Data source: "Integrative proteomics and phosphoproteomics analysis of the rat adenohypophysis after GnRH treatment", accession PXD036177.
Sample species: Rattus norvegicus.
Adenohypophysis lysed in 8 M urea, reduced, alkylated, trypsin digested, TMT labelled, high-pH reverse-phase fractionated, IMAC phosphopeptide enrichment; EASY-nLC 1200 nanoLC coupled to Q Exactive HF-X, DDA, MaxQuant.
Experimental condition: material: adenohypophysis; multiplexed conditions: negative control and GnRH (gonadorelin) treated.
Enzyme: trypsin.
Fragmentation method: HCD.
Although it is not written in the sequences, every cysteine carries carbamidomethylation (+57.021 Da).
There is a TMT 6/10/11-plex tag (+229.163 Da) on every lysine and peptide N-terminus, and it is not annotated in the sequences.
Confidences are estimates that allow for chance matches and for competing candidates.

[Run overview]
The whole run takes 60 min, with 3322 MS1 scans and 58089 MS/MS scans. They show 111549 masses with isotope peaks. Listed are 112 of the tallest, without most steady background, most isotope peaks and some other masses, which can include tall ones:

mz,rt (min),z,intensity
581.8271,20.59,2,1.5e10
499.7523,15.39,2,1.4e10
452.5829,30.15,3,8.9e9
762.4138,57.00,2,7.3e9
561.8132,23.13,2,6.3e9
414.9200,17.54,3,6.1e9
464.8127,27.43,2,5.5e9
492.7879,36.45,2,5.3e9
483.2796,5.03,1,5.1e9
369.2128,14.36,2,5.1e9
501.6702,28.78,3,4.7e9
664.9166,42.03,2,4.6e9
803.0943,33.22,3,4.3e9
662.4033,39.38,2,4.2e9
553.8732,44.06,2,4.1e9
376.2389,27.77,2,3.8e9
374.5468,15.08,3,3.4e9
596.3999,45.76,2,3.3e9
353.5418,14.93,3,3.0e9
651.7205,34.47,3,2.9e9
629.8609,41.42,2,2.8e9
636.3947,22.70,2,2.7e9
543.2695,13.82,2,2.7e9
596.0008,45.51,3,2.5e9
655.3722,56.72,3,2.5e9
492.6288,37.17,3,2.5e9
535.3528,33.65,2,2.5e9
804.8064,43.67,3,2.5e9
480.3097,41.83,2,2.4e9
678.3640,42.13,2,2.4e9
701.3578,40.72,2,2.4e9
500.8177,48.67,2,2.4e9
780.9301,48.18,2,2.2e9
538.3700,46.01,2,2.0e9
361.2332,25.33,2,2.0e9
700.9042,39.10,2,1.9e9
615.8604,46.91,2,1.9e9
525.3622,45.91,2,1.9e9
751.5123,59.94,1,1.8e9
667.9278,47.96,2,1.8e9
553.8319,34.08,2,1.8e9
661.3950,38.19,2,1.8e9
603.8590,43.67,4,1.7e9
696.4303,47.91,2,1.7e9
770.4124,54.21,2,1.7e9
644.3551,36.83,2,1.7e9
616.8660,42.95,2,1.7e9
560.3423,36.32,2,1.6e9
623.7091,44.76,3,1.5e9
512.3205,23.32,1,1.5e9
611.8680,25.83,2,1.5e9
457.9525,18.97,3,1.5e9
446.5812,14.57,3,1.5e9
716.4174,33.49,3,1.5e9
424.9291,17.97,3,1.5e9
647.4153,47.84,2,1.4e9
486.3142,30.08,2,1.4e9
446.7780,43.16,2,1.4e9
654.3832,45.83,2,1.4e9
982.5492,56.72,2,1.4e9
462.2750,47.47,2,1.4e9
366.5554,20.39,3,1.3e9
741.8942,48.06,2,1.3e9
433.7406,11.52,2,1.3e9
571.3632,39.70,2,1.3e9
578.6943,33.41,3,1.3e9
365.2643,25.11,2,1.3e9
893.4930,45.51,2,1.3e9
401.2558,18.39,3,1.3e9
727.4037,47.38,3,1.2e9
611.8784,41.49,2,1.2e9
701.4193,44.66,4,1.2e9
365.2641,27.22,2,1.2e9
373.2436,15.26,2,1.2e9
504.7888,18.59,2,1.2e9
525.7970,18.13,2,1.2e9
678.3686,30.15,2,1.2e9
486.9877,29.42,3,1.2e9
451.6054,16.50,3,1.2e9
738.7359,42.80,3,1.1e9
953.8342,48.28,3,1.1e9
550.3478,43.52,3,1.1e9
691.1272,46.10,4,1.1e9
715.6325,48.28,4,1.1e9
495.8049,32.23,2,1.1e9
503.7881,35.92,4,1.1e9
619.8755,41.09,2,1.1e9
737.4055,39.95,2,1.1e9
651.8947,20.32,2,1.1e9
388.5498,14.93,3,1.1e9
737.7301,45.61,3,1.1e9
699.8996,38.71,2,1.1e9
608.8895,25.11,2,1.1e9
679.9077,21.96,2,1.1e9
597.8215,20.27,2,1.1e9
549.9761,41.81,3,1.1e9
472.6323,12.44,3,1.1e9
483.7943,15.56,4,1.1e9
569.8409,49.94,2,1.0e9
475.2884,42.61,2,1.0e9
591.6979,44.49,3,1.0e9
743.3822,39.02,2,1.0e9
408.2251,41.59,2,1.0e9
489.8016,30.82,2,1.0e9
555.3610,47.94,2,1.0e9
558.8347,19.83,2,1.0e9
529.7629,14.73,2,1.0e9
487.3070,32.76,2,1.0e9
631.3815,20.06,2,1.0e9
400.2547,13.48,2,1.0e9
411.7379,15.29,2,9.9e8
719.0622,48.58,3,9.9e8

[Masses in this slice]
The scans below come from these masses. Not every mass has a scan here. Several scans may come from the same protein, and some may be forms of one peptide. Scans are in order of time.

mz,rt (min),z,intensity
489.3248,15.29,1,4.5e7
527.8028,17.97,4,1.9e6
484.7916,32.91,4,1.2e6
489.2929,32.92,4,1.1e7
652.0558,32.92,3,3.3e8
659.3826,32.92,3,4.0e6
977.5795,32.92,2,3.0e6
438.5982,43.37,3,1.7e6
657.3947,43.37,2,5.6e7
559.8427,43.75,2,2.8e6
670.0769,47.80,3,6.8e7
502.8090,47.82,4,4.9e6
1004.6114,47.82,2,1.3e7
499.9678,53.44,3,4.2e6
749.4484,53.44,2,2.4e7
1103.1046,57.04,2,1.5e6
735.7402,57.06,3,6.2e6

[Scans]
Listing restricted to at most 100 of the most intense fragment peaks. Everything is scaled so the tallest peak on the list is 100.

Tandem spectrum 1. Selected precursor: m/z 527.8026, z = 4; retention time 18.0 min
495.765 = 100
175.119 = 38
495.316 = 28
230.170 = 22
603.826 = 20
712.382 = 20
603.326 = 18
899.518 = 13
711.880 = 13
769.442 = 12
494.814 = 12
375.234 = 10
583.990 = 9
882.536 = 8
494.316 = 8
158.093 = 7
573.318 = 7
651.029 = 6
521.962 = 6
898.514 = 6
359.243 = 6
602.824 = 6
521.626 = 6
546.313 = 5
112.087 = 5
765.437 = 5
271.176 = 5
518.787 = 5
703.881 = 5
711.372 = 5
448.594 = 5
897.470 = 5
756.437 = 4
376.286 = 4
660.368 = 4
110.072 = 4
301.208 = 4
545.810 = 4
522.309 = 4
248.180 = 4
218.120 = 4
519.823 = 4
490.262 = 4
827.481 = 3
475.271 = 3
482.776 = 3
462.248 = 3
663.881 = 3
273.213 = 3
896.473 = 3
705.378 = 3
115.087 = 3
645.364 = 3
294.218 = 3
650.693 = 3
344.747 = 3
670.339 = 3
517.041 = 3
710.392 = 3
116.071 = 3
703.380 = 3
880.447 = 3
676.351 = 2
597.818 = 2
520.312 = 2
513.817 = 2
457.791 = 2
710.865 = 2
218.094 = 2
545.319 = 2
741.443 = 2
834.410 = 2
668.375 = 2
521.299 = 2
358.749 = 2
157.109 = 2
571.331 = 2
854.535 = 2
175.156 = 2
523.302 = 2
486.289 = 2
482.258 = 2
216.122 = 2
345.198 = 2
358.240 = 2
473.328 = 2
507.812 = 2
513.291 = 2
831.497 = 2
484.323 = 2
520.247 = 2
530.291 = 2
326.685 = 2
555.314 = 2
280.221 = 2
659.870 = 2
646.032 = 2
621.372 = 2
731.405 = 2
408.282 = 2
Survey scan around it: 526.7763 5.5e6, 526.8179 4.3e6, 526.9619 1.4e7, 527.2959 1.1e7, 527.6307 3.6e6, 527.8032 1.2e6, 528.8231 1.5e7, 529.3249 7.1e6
Assignments: imm. R-NH3 112.087, y1-H2O 157.109, y1-NH3 158.093, y1 175.119, tag ion 230.170, b1++ 294.218, b2++ 344.747, y3 359.243, b8+++ 448.594, b4++ 457.791, b10+++ 513.291, b5++ 522.309, prec-H2O++++ 523.302, y5 571.331, b12+++ 583.990, y11++ 597.818, b14+++ 645.364, b8-NH3++ 663.881, y6 668.375, y13++ 710.865, y7 765.437, b10++ 769.442
Likeliest peptide: KTPEEGSRPPPDLAR [99%]
From: RNA polymerase II-associated protein 1 (Rpap1, Q3T1I9)

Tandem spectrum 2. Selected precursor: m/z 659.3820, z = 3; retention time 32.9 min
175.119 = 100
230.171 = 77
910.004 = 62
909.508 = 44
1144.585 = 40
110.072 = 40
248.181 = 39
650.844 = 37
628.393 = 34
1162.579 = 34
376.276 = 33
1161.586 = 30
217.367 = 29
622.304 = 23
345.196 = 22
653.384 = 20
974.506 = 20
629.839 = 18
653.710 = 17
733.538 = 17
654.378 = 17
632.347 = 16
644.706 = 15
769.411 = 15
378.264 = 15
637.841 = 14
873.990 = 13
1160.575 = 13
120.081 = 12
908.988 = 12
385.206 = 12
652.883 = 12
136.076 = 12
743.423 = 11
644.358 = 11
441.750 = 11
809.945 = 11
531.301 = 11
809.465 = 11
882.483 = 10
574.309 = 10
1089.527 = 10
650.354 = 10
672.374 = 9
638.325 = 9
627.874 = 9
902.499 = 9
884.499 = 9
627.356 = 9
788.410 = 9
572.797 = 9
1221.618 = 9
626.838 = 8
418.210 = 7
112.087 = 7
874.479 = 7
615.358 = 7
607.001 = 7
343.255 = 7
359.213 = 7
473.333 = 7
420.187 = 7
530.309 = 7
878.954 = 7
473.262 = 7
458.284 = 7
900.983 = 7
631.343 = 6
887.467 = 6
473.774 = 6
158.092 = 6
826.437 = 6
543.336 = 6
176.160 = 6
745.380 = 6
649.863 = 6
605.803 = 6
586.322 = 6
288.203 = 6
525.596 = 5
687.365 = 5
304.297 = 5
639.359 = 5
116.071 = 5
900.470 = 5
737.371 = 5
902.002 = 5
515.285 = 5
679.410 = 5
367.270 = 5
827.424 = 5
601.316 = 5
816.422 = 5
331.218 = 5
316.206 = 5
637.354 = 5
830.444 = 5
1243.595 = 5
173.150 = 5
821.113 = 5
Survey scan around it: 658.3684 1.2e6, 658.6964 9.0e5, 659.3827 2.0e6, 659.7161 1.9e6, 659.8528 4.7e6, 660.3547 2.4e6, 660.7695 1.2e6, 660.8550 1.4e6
Assignments: imm. Y 136.076, tag ion 230.171, a1 331.218, b1 359.213, y2++ 367.270, y1 376.276, b3 543.336, y7++ 652.883, prec-H2O+++ 653.384, prec-NH3+++ 653.710, b4 672.374, y2 733.538, y10++ 809.465, b6 830.444, b9 1243.595
Likeliest peptide: EAIEGTYIDKK + a sodium ion in place of a proton (+21.982 Da) (site open) [40%]; other [60%]
From: Small ribosomal subunit protein uS17 (Rps11, P62282), if the peptide is right

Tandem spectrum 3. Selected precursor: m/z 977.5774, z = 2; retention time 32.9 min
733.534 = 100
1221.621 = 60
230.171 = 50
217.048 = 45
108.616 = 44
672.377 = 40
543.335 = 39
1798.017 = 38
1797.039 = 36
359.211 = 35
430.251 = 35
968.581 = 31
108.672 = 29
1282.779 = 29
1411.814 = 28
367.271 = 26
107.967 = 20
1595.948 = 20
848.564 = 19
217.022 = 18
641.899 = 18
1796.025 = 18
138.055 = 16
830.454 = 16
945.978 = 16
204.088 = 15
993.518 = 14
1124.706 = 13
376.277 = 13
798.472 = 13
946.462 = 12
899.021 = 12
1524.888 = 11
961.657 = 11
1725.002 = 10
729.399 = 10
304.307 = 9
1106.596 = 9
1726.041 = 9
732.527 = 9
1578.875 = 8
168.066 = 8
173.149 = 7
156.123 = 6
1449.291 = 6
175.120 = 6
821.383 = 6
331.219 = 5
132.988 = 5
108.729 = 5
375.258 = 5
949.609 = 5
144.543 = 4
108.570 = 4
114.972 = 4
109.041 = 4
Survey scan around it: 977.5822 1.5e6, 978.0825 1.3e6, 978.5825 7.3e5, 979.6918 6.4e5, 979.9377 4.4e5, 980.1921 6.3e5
Assignments: tag ion 230.171, a1 331.219, b1 359.211, y1 376.277, b2 430.251, b3 543.335, y7++ 641.899, b4 672.377, b5 729.399, y2 733.534, y10++ 798.472, b6 830.454, y3 848.564, y4 961.657, prec-H2O++ 968.581, b7 993.518, b8 1106.596, y5 1124.706, b9 1221.621, y7 1282.779, y8 1411.814, y9 1524.888, b10 1578.875, y10 1595.948
Likeliest peptide: EAIEGTYIDKK [99%]
From: Small ribosomal subunit protein uS17 (Rps11, P62282)

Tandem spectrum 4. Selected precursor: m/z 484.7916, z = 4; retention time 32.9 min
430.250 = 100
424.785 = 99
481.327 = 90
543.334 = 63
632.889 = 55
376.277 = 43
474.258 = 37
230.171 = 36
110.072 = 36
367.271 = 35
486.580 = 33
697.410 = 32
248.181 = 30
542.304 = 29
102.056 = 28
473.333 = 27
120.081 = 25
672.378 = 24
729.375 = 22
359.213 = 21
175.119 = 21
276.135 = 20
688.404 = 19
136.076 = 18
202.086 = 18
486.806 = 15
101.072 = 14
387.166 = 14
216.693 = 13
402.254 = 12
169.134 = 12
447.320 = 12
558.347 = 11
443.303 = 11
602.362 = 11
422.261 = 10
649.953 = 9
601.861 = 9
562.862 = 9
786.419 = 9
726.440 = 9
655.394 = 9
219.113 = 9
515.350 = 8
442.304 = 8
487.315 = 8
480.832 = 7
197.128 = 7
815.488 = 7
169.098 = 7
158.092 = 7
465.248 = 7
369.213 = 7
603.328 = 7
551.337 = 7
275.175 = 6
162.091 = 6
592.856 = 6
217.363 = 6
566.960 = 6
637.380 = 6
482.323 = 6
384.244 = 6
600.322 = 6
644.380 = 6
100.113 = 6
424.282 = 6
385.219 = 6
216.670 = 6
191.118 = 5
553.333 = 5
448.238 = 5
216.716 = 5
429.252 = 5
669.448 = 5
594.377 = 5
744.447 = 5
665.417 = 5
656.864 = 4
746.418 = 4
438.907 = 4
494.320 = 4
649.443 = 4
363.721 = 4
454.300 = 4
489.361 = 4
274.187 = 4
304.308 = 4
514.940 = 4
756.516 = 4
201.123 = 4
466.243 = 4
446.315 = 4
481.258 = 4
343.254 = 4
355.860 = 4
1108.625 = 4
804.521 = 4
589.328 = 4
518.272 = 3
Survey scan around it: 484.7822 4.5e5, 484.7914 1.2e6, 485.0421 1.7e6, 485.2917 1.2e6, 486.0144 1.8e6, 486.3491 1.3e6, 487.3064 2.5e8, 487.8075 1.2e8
Against scan 3, this peptide measures about 18.00 Da lighter. Shared peaks include that scan's b1, b2, b3, b4 and y1. Shifted by that mass, divided by the ion's charge: scan 3's y7++ to 632.889.
Assignments: imm. E 102.056, imm. Y 136.076, tag ion 230.171, b1 359.213, y2++ 367.271, y1 376.277, a2 402.254, y7+++ 422.261, y3++ 424.785, b2 430.250, y4++ 481.327, b3 543.334, y5++ 562.862, y7++ 632.889, a4 644.380, b4 672.378, y8-H2O++ 688.404, y8++ 697.410
Likeliest peptide: EAIEGT[-18.0106]YIDKK [85%]; other [15%]
From: Small ribosomal subunit protein uS17 (Rps11, P62282)

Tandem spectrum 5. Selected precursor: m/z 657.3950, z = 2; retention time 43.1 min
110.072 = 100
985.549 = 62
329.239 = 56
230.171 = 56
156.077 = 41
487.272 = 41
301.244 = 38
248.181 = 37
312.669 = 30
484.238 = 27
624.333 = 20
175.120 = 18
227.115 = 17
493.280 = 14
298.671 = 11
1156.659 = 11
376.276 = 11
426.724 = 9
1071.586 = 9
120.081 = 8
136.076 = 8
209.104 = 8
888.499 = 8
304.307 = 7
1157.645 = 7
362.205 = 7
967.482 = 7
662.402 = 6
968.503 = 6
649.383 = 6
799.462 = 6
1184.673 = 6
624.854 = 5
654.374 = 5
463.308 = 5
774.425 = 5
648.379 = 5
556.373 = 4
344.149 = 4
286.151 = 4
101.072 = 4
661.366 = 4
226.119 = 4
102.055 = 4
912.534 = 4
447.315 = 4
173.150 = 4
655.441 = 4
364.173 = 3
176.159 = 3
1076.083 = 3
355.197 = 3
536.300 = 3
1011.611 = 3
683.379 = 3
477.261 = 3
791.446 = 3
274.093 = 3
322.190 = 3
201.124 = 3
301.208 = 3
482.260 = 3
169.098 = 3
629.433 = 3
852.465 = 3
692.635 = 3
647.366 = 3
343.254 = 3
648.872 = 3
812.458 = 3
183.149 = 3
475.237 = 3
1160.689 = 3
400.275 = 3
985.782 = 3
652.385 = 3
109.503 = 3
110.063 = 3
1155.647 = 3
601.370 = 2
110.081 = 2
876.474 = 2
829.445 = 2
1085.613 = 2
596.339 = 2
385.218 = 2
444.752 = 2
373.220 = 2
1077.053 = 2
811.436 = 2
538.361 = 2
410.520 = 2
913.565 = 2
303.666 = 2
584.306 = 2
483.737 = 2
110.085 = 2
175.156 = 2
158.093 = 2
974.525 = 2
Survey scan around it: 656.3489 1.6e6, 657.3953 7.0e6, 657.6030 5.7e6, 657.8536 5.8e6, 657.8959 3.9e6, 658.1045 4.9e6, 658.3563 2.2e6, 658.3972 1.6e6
Assignments: imm. Q 101.072, imm. E 102.055, imm. F 120.081, y1-NH3 158.093, y1 175.120, tag ion 230.171, y2-NH3 286.151, a1 301.244, b1 329.239, y3-NH3 385.218, y7++ 444.752, y8++ 493.280, internal PPEFL 584.306, b4 652.385, y5 662.402, internal PPEFLV 683.379, y6-NH3 774.425, y6 791.446, b5 799.462, y7 888.499, b6 912.534, y8 985.549, b7 1011.611
Likeliest peptide: VPPEFLVQR [99%]
From: Mannosyl-oligosaccharide glucosidase (Mogs, O88941)

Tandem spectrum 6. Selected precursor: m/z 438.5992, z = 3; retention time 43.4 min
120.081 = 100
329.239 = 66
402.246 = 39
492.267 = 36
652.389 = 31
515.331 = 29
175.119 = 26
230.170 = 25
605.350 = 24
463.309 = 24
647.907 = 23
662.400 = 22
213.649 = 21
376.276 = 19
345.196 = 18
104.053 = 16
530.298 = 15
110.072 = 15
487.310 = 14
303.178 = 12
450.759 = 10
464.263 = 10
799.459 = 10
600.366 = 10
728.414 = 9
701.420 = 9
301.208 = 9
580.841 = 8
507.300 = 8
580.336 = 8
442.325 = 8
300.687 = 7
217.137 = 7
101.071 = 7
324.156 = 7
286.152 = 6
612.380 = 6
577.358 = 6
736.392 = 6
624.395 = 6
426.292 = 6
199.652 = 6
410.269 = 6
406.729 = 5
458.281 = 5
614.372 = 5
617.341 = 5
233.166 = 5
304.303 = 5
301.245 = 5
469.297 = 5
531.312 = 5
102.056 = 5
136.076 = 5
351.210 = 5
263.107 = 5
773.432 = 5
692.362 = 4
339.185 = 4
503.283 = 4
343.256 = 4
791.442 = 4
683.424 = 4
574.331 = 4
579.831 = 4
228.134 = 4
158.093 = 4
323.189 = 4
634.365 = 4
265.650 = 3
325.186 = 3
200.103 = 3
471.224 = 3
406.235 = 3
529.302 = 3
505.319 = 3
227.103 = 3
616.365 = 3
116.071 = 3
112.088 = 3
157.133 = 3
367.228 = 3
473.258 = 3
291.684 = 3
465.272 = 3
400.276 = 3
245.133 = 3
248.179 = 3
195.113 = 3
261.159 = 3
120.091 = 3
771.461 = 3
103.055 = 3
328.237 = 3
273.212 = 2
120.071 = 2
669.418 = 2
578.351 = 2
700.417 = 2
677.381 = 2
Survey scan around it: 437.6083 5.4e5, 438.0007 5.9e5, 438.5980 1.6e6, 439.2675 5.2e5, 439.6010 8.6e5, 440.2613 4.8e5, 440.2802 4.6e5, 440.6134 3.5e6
Same neutral mass as scan 5, at another charge and at about the same time. The peaks in common include that scan's b1, b4, b5, y1, y5 and y6.
Assignments: imm. Q 101.071, imm. E 102.056, imm. R-NH3 112.088, imm. F 120.081, y1-NH3 158.093, y1 175.119, tag ion 230.170, y2-NH3 286.152, a1 301.245, y2 303.178, y5-NH3++ 323.189, internal PPE 324.156, b1 329.239, y3 402.246, b2 426.292, internal PPEF 471.224, y4 515.331, a4 624.395, b4 652.389, y5 662.400, a5 771.461, y6-H2O 773.432, y6 791.442, b5 799.459
Likeliest peptide: VPPEFLVQR [99%]
From: Mannosyl-oligosaccharide glucosidase (Mogs, O88941)

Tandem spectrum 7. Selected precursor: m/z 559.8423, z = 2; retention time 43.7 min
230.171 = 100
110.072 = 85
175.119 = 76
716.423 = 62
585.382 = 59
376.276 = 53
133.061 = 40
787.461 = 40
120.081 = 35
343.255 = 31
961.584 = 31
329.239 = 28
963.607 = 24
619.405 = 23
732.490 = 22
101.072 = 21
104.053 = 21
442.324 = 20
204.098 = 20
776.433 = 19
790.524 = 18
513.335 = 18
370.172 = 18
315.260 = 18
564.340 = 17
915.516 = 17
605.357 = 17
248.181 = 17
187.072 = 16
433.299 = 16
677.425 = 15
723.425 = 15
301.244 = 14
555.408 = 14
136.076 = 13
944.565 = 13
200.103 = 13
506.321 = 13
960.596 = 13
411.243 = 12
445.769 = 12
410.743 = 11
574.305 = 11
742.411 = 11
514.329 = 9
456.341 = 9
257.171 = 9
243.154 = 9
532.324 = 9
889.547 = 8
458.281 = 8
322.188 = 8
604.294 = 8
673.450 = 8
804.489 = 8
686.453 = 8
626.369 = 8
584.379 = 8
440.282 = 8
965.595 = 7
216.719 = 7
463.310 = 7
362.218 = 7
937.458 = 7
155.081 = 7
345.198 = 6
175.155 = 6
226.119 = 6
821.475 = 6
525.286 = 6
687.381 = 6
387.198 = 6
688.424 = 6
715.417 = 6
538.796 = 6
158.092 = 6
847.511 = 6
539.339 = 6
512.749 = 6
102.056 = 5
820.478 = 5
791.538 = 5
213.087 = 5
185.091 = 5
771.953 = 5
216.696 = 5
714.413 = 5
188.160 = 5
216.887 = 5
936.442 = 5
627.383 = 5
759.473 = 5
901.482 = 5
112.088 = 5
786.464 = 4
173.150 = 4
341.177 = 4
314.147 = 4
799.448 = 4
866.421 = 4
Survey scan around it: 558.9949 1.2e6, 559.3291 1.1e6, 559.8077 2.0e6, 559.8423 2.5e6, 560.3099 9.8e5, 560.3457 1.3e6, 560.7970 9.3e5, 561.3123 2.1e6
Assignments: imm. R-NH3 112.088, imm. Y 136.076, y1-NH3 158.092, y1 175.119, tag ion 230.171, a1 315.260, b1 343.255, y3-NH3 370.172, y3 387.198, b2 506.321, b3 619.405, b4 732.490, y6 776.433, b6 944.565
Likeliest peptide: IYLLPDR [90%]
From: Synaptotagmin-6 (Syt6, Q62746) (or a close relative)

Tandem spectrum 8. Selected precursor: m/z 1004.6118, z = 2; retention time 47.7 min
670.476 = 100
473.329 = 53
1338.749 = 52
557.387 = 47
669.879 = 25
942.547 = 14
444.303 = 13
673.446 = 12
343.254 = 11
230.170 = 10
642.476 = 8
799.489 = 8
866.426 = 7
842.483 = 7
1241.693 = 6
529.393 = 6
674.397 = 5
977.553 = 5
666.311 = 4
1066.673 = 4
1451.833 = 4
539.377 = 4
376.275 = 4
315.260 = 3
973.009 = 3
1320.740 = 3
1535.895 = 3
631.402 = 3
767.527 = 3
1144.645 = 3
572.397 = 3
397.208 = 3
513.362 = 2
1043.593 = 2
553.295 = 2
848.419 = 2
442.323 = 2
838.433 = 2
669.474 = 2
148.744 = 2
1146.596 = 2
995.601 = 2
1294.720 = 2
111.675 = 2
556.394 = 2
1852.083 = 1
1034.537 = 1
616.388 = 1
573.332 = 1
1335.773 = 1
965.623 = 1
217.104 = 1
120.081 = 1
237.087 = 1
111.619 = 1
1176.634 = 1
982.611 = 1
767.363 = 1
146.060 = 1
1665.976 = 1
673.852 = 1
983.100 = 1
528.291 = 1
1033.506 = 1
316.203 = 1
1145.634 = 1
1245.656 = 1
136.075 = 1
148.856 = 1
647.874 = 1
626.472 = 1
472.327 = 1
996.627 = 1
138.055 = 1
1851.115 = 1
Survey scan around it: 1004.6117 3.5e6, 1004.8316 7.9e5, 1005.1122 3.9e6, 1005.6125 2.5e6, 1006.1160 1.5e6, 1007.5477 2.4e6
Assignments: tag ion 230.170, a1 315.260, b1 343.254, y1 376.275, internal PPTT 397.208, b2 444.303, y2 473.329, a3 529.393, b3-H2O 539.377, b3 557.387, y3 572.397, a4 642.476, y11++ 669.879, b4 670.476, y4 673.446, b5 767.527, y7 942.547, b7 965.623, prec-H2O++ 995.601, y8 1043.593, b8 1066.673, y9 1144.645, y10 1241.693, y11-H2O 1320.740, b11 1335.773, y11 1338.749, y12 1451.833, b13 1535.895, y14 1665.976
Likeliest peptide: LTLLPPTTPGDTVPK [99%]
From: Mannosyl-oligosaccharide glucosidase (Mogs, O88941)

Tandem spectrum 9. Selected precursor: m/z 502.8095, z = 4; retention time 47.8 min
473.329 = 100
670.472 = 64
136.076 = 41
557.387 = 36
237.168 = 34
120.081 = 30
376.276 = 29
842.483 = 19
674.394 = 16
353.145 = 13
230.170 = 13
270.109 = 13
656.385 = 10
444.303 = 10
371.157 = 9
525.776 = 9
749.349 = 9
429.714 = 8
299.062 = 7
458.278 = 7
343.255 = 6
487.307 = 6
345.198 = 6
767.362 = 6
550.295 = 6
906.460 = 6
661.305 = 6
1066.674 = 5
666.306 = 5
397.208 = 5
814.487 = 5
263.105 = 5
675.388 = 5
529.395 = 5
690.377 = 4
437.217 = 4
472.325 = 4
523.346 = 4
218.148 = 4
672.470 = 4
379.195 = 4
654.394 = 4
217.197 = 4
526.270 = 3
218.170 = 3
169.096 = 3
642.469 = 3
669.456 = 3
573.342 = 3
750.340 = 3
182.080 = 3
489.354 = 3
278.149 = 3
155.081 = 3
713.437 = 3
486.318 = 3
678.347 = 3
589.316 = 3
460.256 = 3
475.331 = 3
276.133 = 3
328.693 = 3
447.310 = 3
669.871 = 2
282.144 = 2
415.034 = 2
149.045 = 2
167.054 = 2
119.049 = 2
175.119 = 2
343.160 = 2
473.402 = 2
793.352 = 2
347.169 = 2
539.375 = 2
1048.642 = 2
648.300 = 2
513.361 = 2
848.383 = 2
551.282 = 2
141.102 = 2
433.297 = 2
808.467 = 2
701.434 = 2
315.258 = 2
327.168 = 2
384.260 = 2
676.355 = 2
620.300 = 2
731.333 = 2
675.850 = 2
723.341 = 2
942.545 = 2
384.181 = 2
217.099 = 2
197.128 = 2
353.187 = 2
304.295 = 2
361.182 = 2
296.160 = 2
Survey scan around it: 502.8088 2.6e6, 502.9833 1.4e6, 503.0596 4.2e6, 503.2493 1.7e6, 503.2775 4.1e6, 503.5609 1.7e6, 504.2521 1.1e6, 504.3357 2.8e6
Same neutral mass as scan 8, in a different charge state and at about the same time. Shared peaks include that scan's b1, b2, b3, b4, b8, y1, y2 and y7.
Assignments: internal PG 155.081, internal VP 197.128, tag ion 230.170, y2++ 237.168, internal PGD 270.109, internal PPT-H2O 278.149, internal PPT 296.160, a1 315.258, b1 343.255, internal TPGD 371.157, y1 376.276, internal PPTT 397.208, b2 444.303, y2 473.329, a3 529.395, b3-H2O 539.375, internal PPTTPG 551.282, b3 557.387, b4 670.472, y7 942.545, b8 1066.674
Likeliest peptide: LTLLPPTTPGDTVPK [99%]
From: Mannosyl-oligosaccharide glucosidase (Mogs, O88941)

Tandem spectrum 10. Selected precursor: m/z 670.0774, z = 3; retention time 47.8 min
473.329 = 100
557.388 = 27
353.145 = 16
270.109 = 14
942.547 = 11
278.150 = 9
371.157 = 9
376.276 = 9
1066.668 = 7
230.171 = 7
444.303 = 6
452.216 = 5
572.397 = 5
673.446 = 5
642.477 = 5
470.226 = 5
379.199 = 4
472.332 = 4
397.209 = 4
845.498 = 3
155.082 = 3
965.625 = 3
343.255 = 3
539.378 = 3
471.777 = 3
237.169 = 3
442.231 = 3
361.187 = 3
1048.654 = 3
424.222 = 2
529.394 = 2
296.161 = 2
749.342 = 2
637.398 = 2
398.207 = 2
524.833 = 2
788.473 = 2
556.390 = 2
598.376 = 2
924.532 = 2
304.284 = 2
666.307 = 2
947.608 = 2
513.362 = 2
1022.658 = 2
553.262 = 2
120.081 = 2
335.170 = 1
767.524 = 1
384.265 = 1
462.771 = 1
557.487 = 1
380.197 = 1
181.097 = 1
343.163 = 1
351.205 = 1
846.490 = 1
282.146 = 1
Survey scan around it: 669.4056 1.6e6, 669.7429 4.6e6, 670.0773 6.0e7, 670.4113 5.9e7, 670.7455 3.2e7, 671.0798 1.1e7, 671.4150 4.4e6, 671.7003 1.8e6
The same neutral mass as scan 8, at another charge and at about the same time. Shared peaks include scan 8's b5, b7, b8, y1, y2, y3, y4 and y7.
Assignments: internal PG 155.082, tag ion 230.171, y2++ 237.169, internal PGD 270.109, internal PPT-H2O 278.150, internal PPT 296.161, b1 343.255, internal TPGD 371.157, y1 376.276, internal PPTT 397.209, b2 444.303, y7-H2O++ 462.771, internal PGDTV 470.226, y7++ 471.777, y2 473.329, a3 529.394, b3-H2O 539.378, b3 557.388, y3 572.397, y4 673.446, b5 767.524, y5 788.473, y6 845.498, y7-H2O 924.532, y7 942.547, b7-H2O 947.608, b7 965.625, b8-H2O 1048.654, b8 1066.668
Likeliest peptide: LTLLPPTTPGDTVPK [99%]
From: Mannosyl-oligosaccharide glucosidase (Mogs, O88941)

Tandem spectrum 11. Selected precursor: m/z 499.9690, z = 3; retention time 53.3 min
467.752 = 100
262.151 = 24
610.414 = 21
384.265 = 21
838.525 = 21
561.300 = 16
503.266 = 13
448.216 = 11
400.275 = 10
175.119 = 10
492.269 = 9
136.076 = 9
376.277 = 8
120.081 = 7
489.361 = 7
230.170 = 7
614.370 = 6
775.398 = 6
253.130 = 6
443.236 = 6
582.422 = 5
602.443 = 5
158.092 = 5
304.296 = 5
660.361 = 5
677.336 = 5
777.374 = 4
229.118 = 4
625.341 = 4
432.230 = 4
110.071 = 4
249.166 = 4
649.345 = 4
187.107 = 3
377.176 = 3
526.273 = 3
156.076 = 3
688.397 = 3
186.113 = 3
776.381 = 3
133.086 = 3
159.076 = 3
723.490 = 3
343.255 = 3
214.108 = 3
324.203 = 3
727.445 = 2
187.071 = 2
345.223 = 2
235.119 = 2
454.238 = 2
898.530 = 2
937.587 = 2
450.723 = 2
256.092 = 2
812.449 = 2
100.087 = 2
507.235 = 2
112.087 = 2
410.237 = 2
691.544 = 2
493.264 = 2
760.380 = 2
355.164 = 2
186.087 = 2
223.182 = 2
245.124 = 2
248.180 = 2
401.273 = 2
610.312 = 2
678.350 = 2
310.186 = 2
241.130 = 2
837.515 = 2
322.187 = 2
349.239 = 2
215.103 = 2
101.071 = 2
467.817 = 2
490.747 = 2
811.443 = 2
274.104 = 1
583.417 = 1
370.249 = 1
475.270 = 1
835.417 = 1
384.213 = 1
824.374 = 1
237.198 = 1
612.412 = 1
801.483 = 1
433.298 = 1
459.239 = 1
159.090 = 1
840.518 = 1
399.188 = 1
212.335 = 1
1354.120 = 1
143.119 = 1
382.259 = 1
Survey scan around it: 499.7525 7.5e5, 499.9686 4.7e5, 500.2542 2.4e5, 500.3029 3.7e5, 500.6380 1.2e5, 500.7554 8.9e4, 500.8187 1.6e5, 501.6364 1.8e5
Assignments: imm. R-NH3 112.087, y1-NH3 158.092, y1 175.119, tag ion 230.170, y2-NH3 245.124, internal ADS-H2O 256.092, y2 262.151, internal ADS 274.104, b1 343.255, y3 377.176, b2-H2O 382.259, b2 400.275, y4 448.216, y5 561.300, a4 582.422, b4 610.414, y6 660.361, b5 723.490, y7 775.398, b6 838.525, b7 937.587
Likeliest peptide: LGPLLDVLADSR [99%]
From: Mannosyl-oligosaccharide glucosidase (Mogs, O88941)

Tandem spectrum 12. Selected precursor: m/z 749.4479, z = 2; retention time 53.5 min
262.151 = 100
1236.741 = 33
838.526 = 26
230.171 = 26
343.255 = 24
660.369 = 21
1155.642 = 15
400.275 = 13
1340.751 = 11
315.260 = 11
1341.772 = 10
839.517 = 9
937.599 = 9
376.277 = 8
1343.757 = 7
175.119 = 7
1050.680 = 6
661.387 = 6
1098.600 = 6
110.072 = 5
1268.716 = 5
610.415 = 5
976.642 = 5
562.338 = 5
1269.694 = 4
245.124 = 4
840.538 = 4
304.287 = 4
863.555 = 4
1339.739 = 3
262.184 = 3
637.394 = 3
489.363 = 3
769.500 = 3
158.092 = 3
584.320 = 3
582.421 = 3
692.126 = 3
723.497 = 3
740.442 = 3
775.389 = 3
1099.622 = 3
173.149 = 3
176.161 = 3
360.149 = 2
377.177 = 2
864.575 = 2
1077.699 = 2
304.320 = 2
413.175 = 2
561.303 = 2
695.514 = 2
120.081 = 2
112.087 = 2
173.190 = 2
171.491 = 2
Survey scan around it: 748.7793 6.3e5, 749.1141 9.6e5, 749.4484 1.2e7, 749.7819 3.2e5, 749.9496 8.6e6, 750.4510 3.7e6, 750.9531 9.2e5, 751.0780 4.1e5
The same neutral mass as scan 11, in a different charge state and at about the same time. The peaks in common include that scan's b6, b7, y1, y2, y3, y5, y6 and y7.
Assignments: imm. R-NH3 112.087, y1-NH3 158.092, y1 175.119, tag ion 230.171, y2-NH3 245.124, y2 262.151, a1 315.260, b1 343.255, y3-NH3 360.149, y3 377.177, b2 400.275, y5 561.303, a4 582.421, b4 610.415, y6 660.369, b5 723.497, prec-H2O++ 740.442, y7 775.389, b6 838.526, b7 937.599, b8 1050.680, y10 1098.600, y11 1155.642, b10 1236.741
Likeliest peptide: LGPLLDVLADSR [99%]
From: Mannosyl-oligosaccharide glucosidase (Mogs, O88941)
Looks chimeric with: LFFILLTPANHSVADK, charge 3, m/z 748.78; its peaks: y1 376.277, y3 562.338, b3 637.394, b5 863.555, b6 976.642, b7 1077.699

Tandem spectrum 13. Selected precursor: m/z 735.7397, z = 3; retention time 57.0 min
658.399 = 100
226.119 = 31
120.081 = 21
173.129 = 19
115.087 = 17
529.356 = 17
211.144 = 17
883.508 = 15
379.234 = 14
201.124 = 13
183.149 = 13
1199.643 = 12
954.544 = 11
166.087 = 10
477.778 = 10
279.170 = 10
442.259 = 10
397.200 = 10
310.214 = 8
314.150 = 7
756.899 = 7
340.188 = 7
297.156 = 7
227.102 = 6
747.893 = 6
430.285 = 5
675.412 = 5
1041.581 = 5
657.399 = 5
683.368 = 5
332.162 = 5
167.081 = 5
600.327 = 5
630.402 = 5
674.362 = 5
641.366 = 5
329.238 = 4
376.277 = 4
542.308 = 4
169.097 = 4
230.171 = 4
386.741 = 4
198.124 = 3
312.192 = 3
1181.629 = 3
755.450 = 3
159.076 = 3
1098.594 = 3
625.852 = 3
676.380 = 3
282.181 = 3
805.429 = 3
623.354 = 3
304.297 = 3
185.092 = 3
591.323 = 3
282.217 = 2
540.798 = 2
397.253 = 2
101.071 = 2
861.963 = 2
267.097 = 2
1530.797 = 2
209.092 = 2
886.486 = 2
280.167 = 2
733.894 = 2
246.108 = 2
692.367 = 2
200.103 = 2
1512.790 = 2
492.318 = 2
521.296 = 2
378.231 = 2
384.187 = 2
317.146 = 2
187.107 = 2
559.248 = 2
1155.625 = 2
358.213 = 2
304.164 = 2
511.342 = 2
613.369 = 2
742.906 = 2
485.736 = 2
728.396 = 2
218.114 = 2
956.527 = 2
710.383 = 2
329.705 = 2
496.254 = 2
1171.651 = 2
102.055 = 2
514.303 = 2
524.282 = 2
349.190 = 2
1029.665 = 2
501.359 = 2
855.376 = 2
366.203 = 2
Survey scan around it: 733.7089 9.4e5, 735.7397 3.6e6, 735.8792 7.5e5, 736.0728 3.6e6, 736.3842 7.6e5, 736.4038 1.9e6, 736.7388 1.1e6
Assignments: imm. Q 101.071, imm. E 102.055, imm. F 120.081, y1 166.087, tag ion 230.171, internal SGT 246.108, y2 279.170, internal PQA 297.156, internal PLV 310.214, internal PSF-H2O 314.150, internal ASGT 317.146, b1 329.238, internal PSF 332.162, internal FPL 358.213, y3 366.203, internal PQAS 384.187, b2 430.285, a3 501.359, b3-H2O 511.342, b3 529.356, a4 630.402, internal PSFPLV 641.366, y6-H2O 657.399, b4 658.399, y6 675.412, b5 755.450, b6 883.508, b7 954.544, b8 1041.581, b9 1098.594, a10 1171.651, b10-H2O 1181.629, b10 1199.643, b13-H2O 1512.790, b13 1530.797
Likeliest peptide: VTVEPQASGTPSFPLVSLF [99%]
From: Mannosyl-oligosaccharide glucosidase (Mogs, O88941)

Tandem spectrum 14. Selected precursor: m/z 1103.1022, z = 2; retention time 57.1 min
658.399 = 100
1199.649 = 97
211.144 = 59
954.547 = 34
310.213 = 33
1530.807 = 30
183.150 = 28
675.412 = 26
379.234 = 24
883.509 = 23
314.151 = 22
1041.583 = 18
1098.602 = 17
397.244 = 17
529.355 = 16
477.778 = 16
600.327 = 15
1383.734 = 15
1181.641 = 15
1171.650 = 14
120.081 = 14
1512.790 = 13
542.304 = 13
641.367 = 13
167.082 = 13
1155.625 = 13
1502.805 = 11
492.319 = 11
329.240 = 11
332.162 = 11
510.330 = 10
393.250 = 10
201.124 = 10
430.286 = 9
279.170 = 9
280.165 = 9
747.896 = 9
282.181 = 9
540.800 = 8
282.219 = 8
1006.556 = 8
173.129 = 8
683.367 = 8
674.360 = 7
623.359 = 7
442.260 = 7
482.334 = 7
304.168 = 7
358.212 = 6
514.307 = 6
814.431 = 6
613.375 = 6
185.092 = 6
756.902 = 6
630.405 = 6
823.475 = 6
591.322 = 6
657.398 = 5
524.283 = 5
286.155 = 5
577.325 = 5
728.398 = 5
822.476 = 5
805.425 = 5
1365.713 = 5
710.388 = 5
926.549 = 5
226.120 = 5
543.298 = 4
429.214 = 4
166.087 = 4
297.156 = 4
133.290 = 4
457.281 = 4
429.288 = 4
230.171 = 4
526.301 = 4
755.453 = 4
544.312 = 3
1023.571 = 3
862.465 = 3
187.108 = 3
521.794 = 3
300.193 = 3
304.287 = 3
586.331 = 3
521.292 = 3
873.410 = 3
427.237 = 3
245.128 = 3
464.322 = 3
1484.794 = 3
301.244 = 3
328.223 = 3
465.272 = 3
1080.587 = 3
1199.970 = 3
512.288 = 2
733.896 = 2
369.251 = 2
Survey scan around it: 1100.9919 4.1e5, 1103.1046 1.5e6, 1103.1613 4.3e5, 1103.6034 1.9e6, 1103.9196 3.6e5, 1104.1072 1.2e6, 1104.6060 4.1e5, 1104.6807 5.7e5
Same neutral mass as scan 13, in a different charge state and at about the same time. Recurring here: that scan's b7, b8, b9, b10, b13, y1, y2 and y6.
Assignments: imm. F 120.081, y1 166.087, internal PS-H2O 167.082, internal TV-CO 173.129, internal PL-CO 183.150, internal PS 185.092, internal VS 187.108, internal TV 201.124, internal PL 211.144, internal PQ 226.120, tag ion 230.171, internal FP 245.128, y2 279.170, internal LVS-H2O 282.181, internal PQA 297.156, internal LVS 300.193, a1 301.244, internal PLV 310.213, internal PSF-H2O 314.151, b1 329.240, internal PSF 332.162, internal FPL 358.212, internal PLVS 397.244, internal PSFP 429.214, b2 430.286, internal FPLV 457.281, y4 465.272, internal PLVSL 510.330, b3 529.355, a4 630.405, internal PSFPLV 641.367, y6-H2O 657.398, b4 658.399, y6 675.412, b5 755.453, y7 822.476, b6 883.509, a7 926.549, b7 954.547, y9 1006.556, b8-H2O 1023.571, b8 1041.583, b9-H2O 1080.587, b9 1098.602, a10 1171.650, b10-H2O 1181.641, b10 1199.649, b12-H2O 1365.713, b12 1383.734, a13 1502.805, b13-H2O 1512.790, b13 1530.807
Likeliest peptide: VTVEPQASGTPSFPLVSLF [99%]
From: Mannosyl-oligosaccharide glucosidase (Mogs, O88941)

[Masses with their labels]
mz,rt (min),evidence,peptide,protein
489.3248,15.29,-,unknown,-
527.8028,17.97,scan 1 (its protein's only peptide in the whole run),KTPEEGSRPPPDLAR,Rpap1 (rests on one peptide)
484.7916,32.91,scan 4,EAIEGT[-18.0106]YIDKK,Rps11
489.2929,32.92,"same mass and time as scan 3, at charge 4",EAIEGTYIDKK,Rps11
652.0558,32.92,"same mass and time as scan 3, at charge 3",EAIEGTYIDKK,Rps11
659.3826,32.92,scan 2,EAIEGTYIDKK with a sodium ion in place of a proton (+21.982 Da); the site is not settled (only a guess),"Rps11, if the peptide is right"
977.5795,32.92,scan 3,EAIEGTYIDKK,Rps11
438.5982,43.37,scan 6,VPPEFLVQR,Mogs
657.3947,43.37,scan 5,VPPEFLVQR,Mogs
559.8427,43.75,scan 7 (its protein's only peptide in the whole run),IYLLPDR,Syt6 (or a close relative) (rests on one peptide)
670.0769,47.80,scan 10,LTLLPPTTPGDTVPK,Mogs
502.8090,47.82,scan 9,LTLLPPTTPGDTVPK,Mogs
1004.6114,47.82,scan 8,LTLLPPTTPGDTVPK,Mogs
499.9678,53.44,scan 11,LGPLLDVLADSR,Mogs
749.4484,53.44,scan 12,LGPLLDVLADSR,Mogs
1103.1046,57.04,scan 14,VTVEPQASGTPSFPLVSLF,Mogs
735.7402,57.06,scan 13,VTVEPQASGTPSFPLVSLF,Mogs

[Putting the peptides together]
- Scans 5, 6, 8, 9, 10, 11, 12, 13 and 14: 4 peptides of Mannosyl-oligosaccharide glucosidase (Mogs, O88941). These scans cover residues 187-205, 241-255, 495-503 and 706-717 of its 834 residues.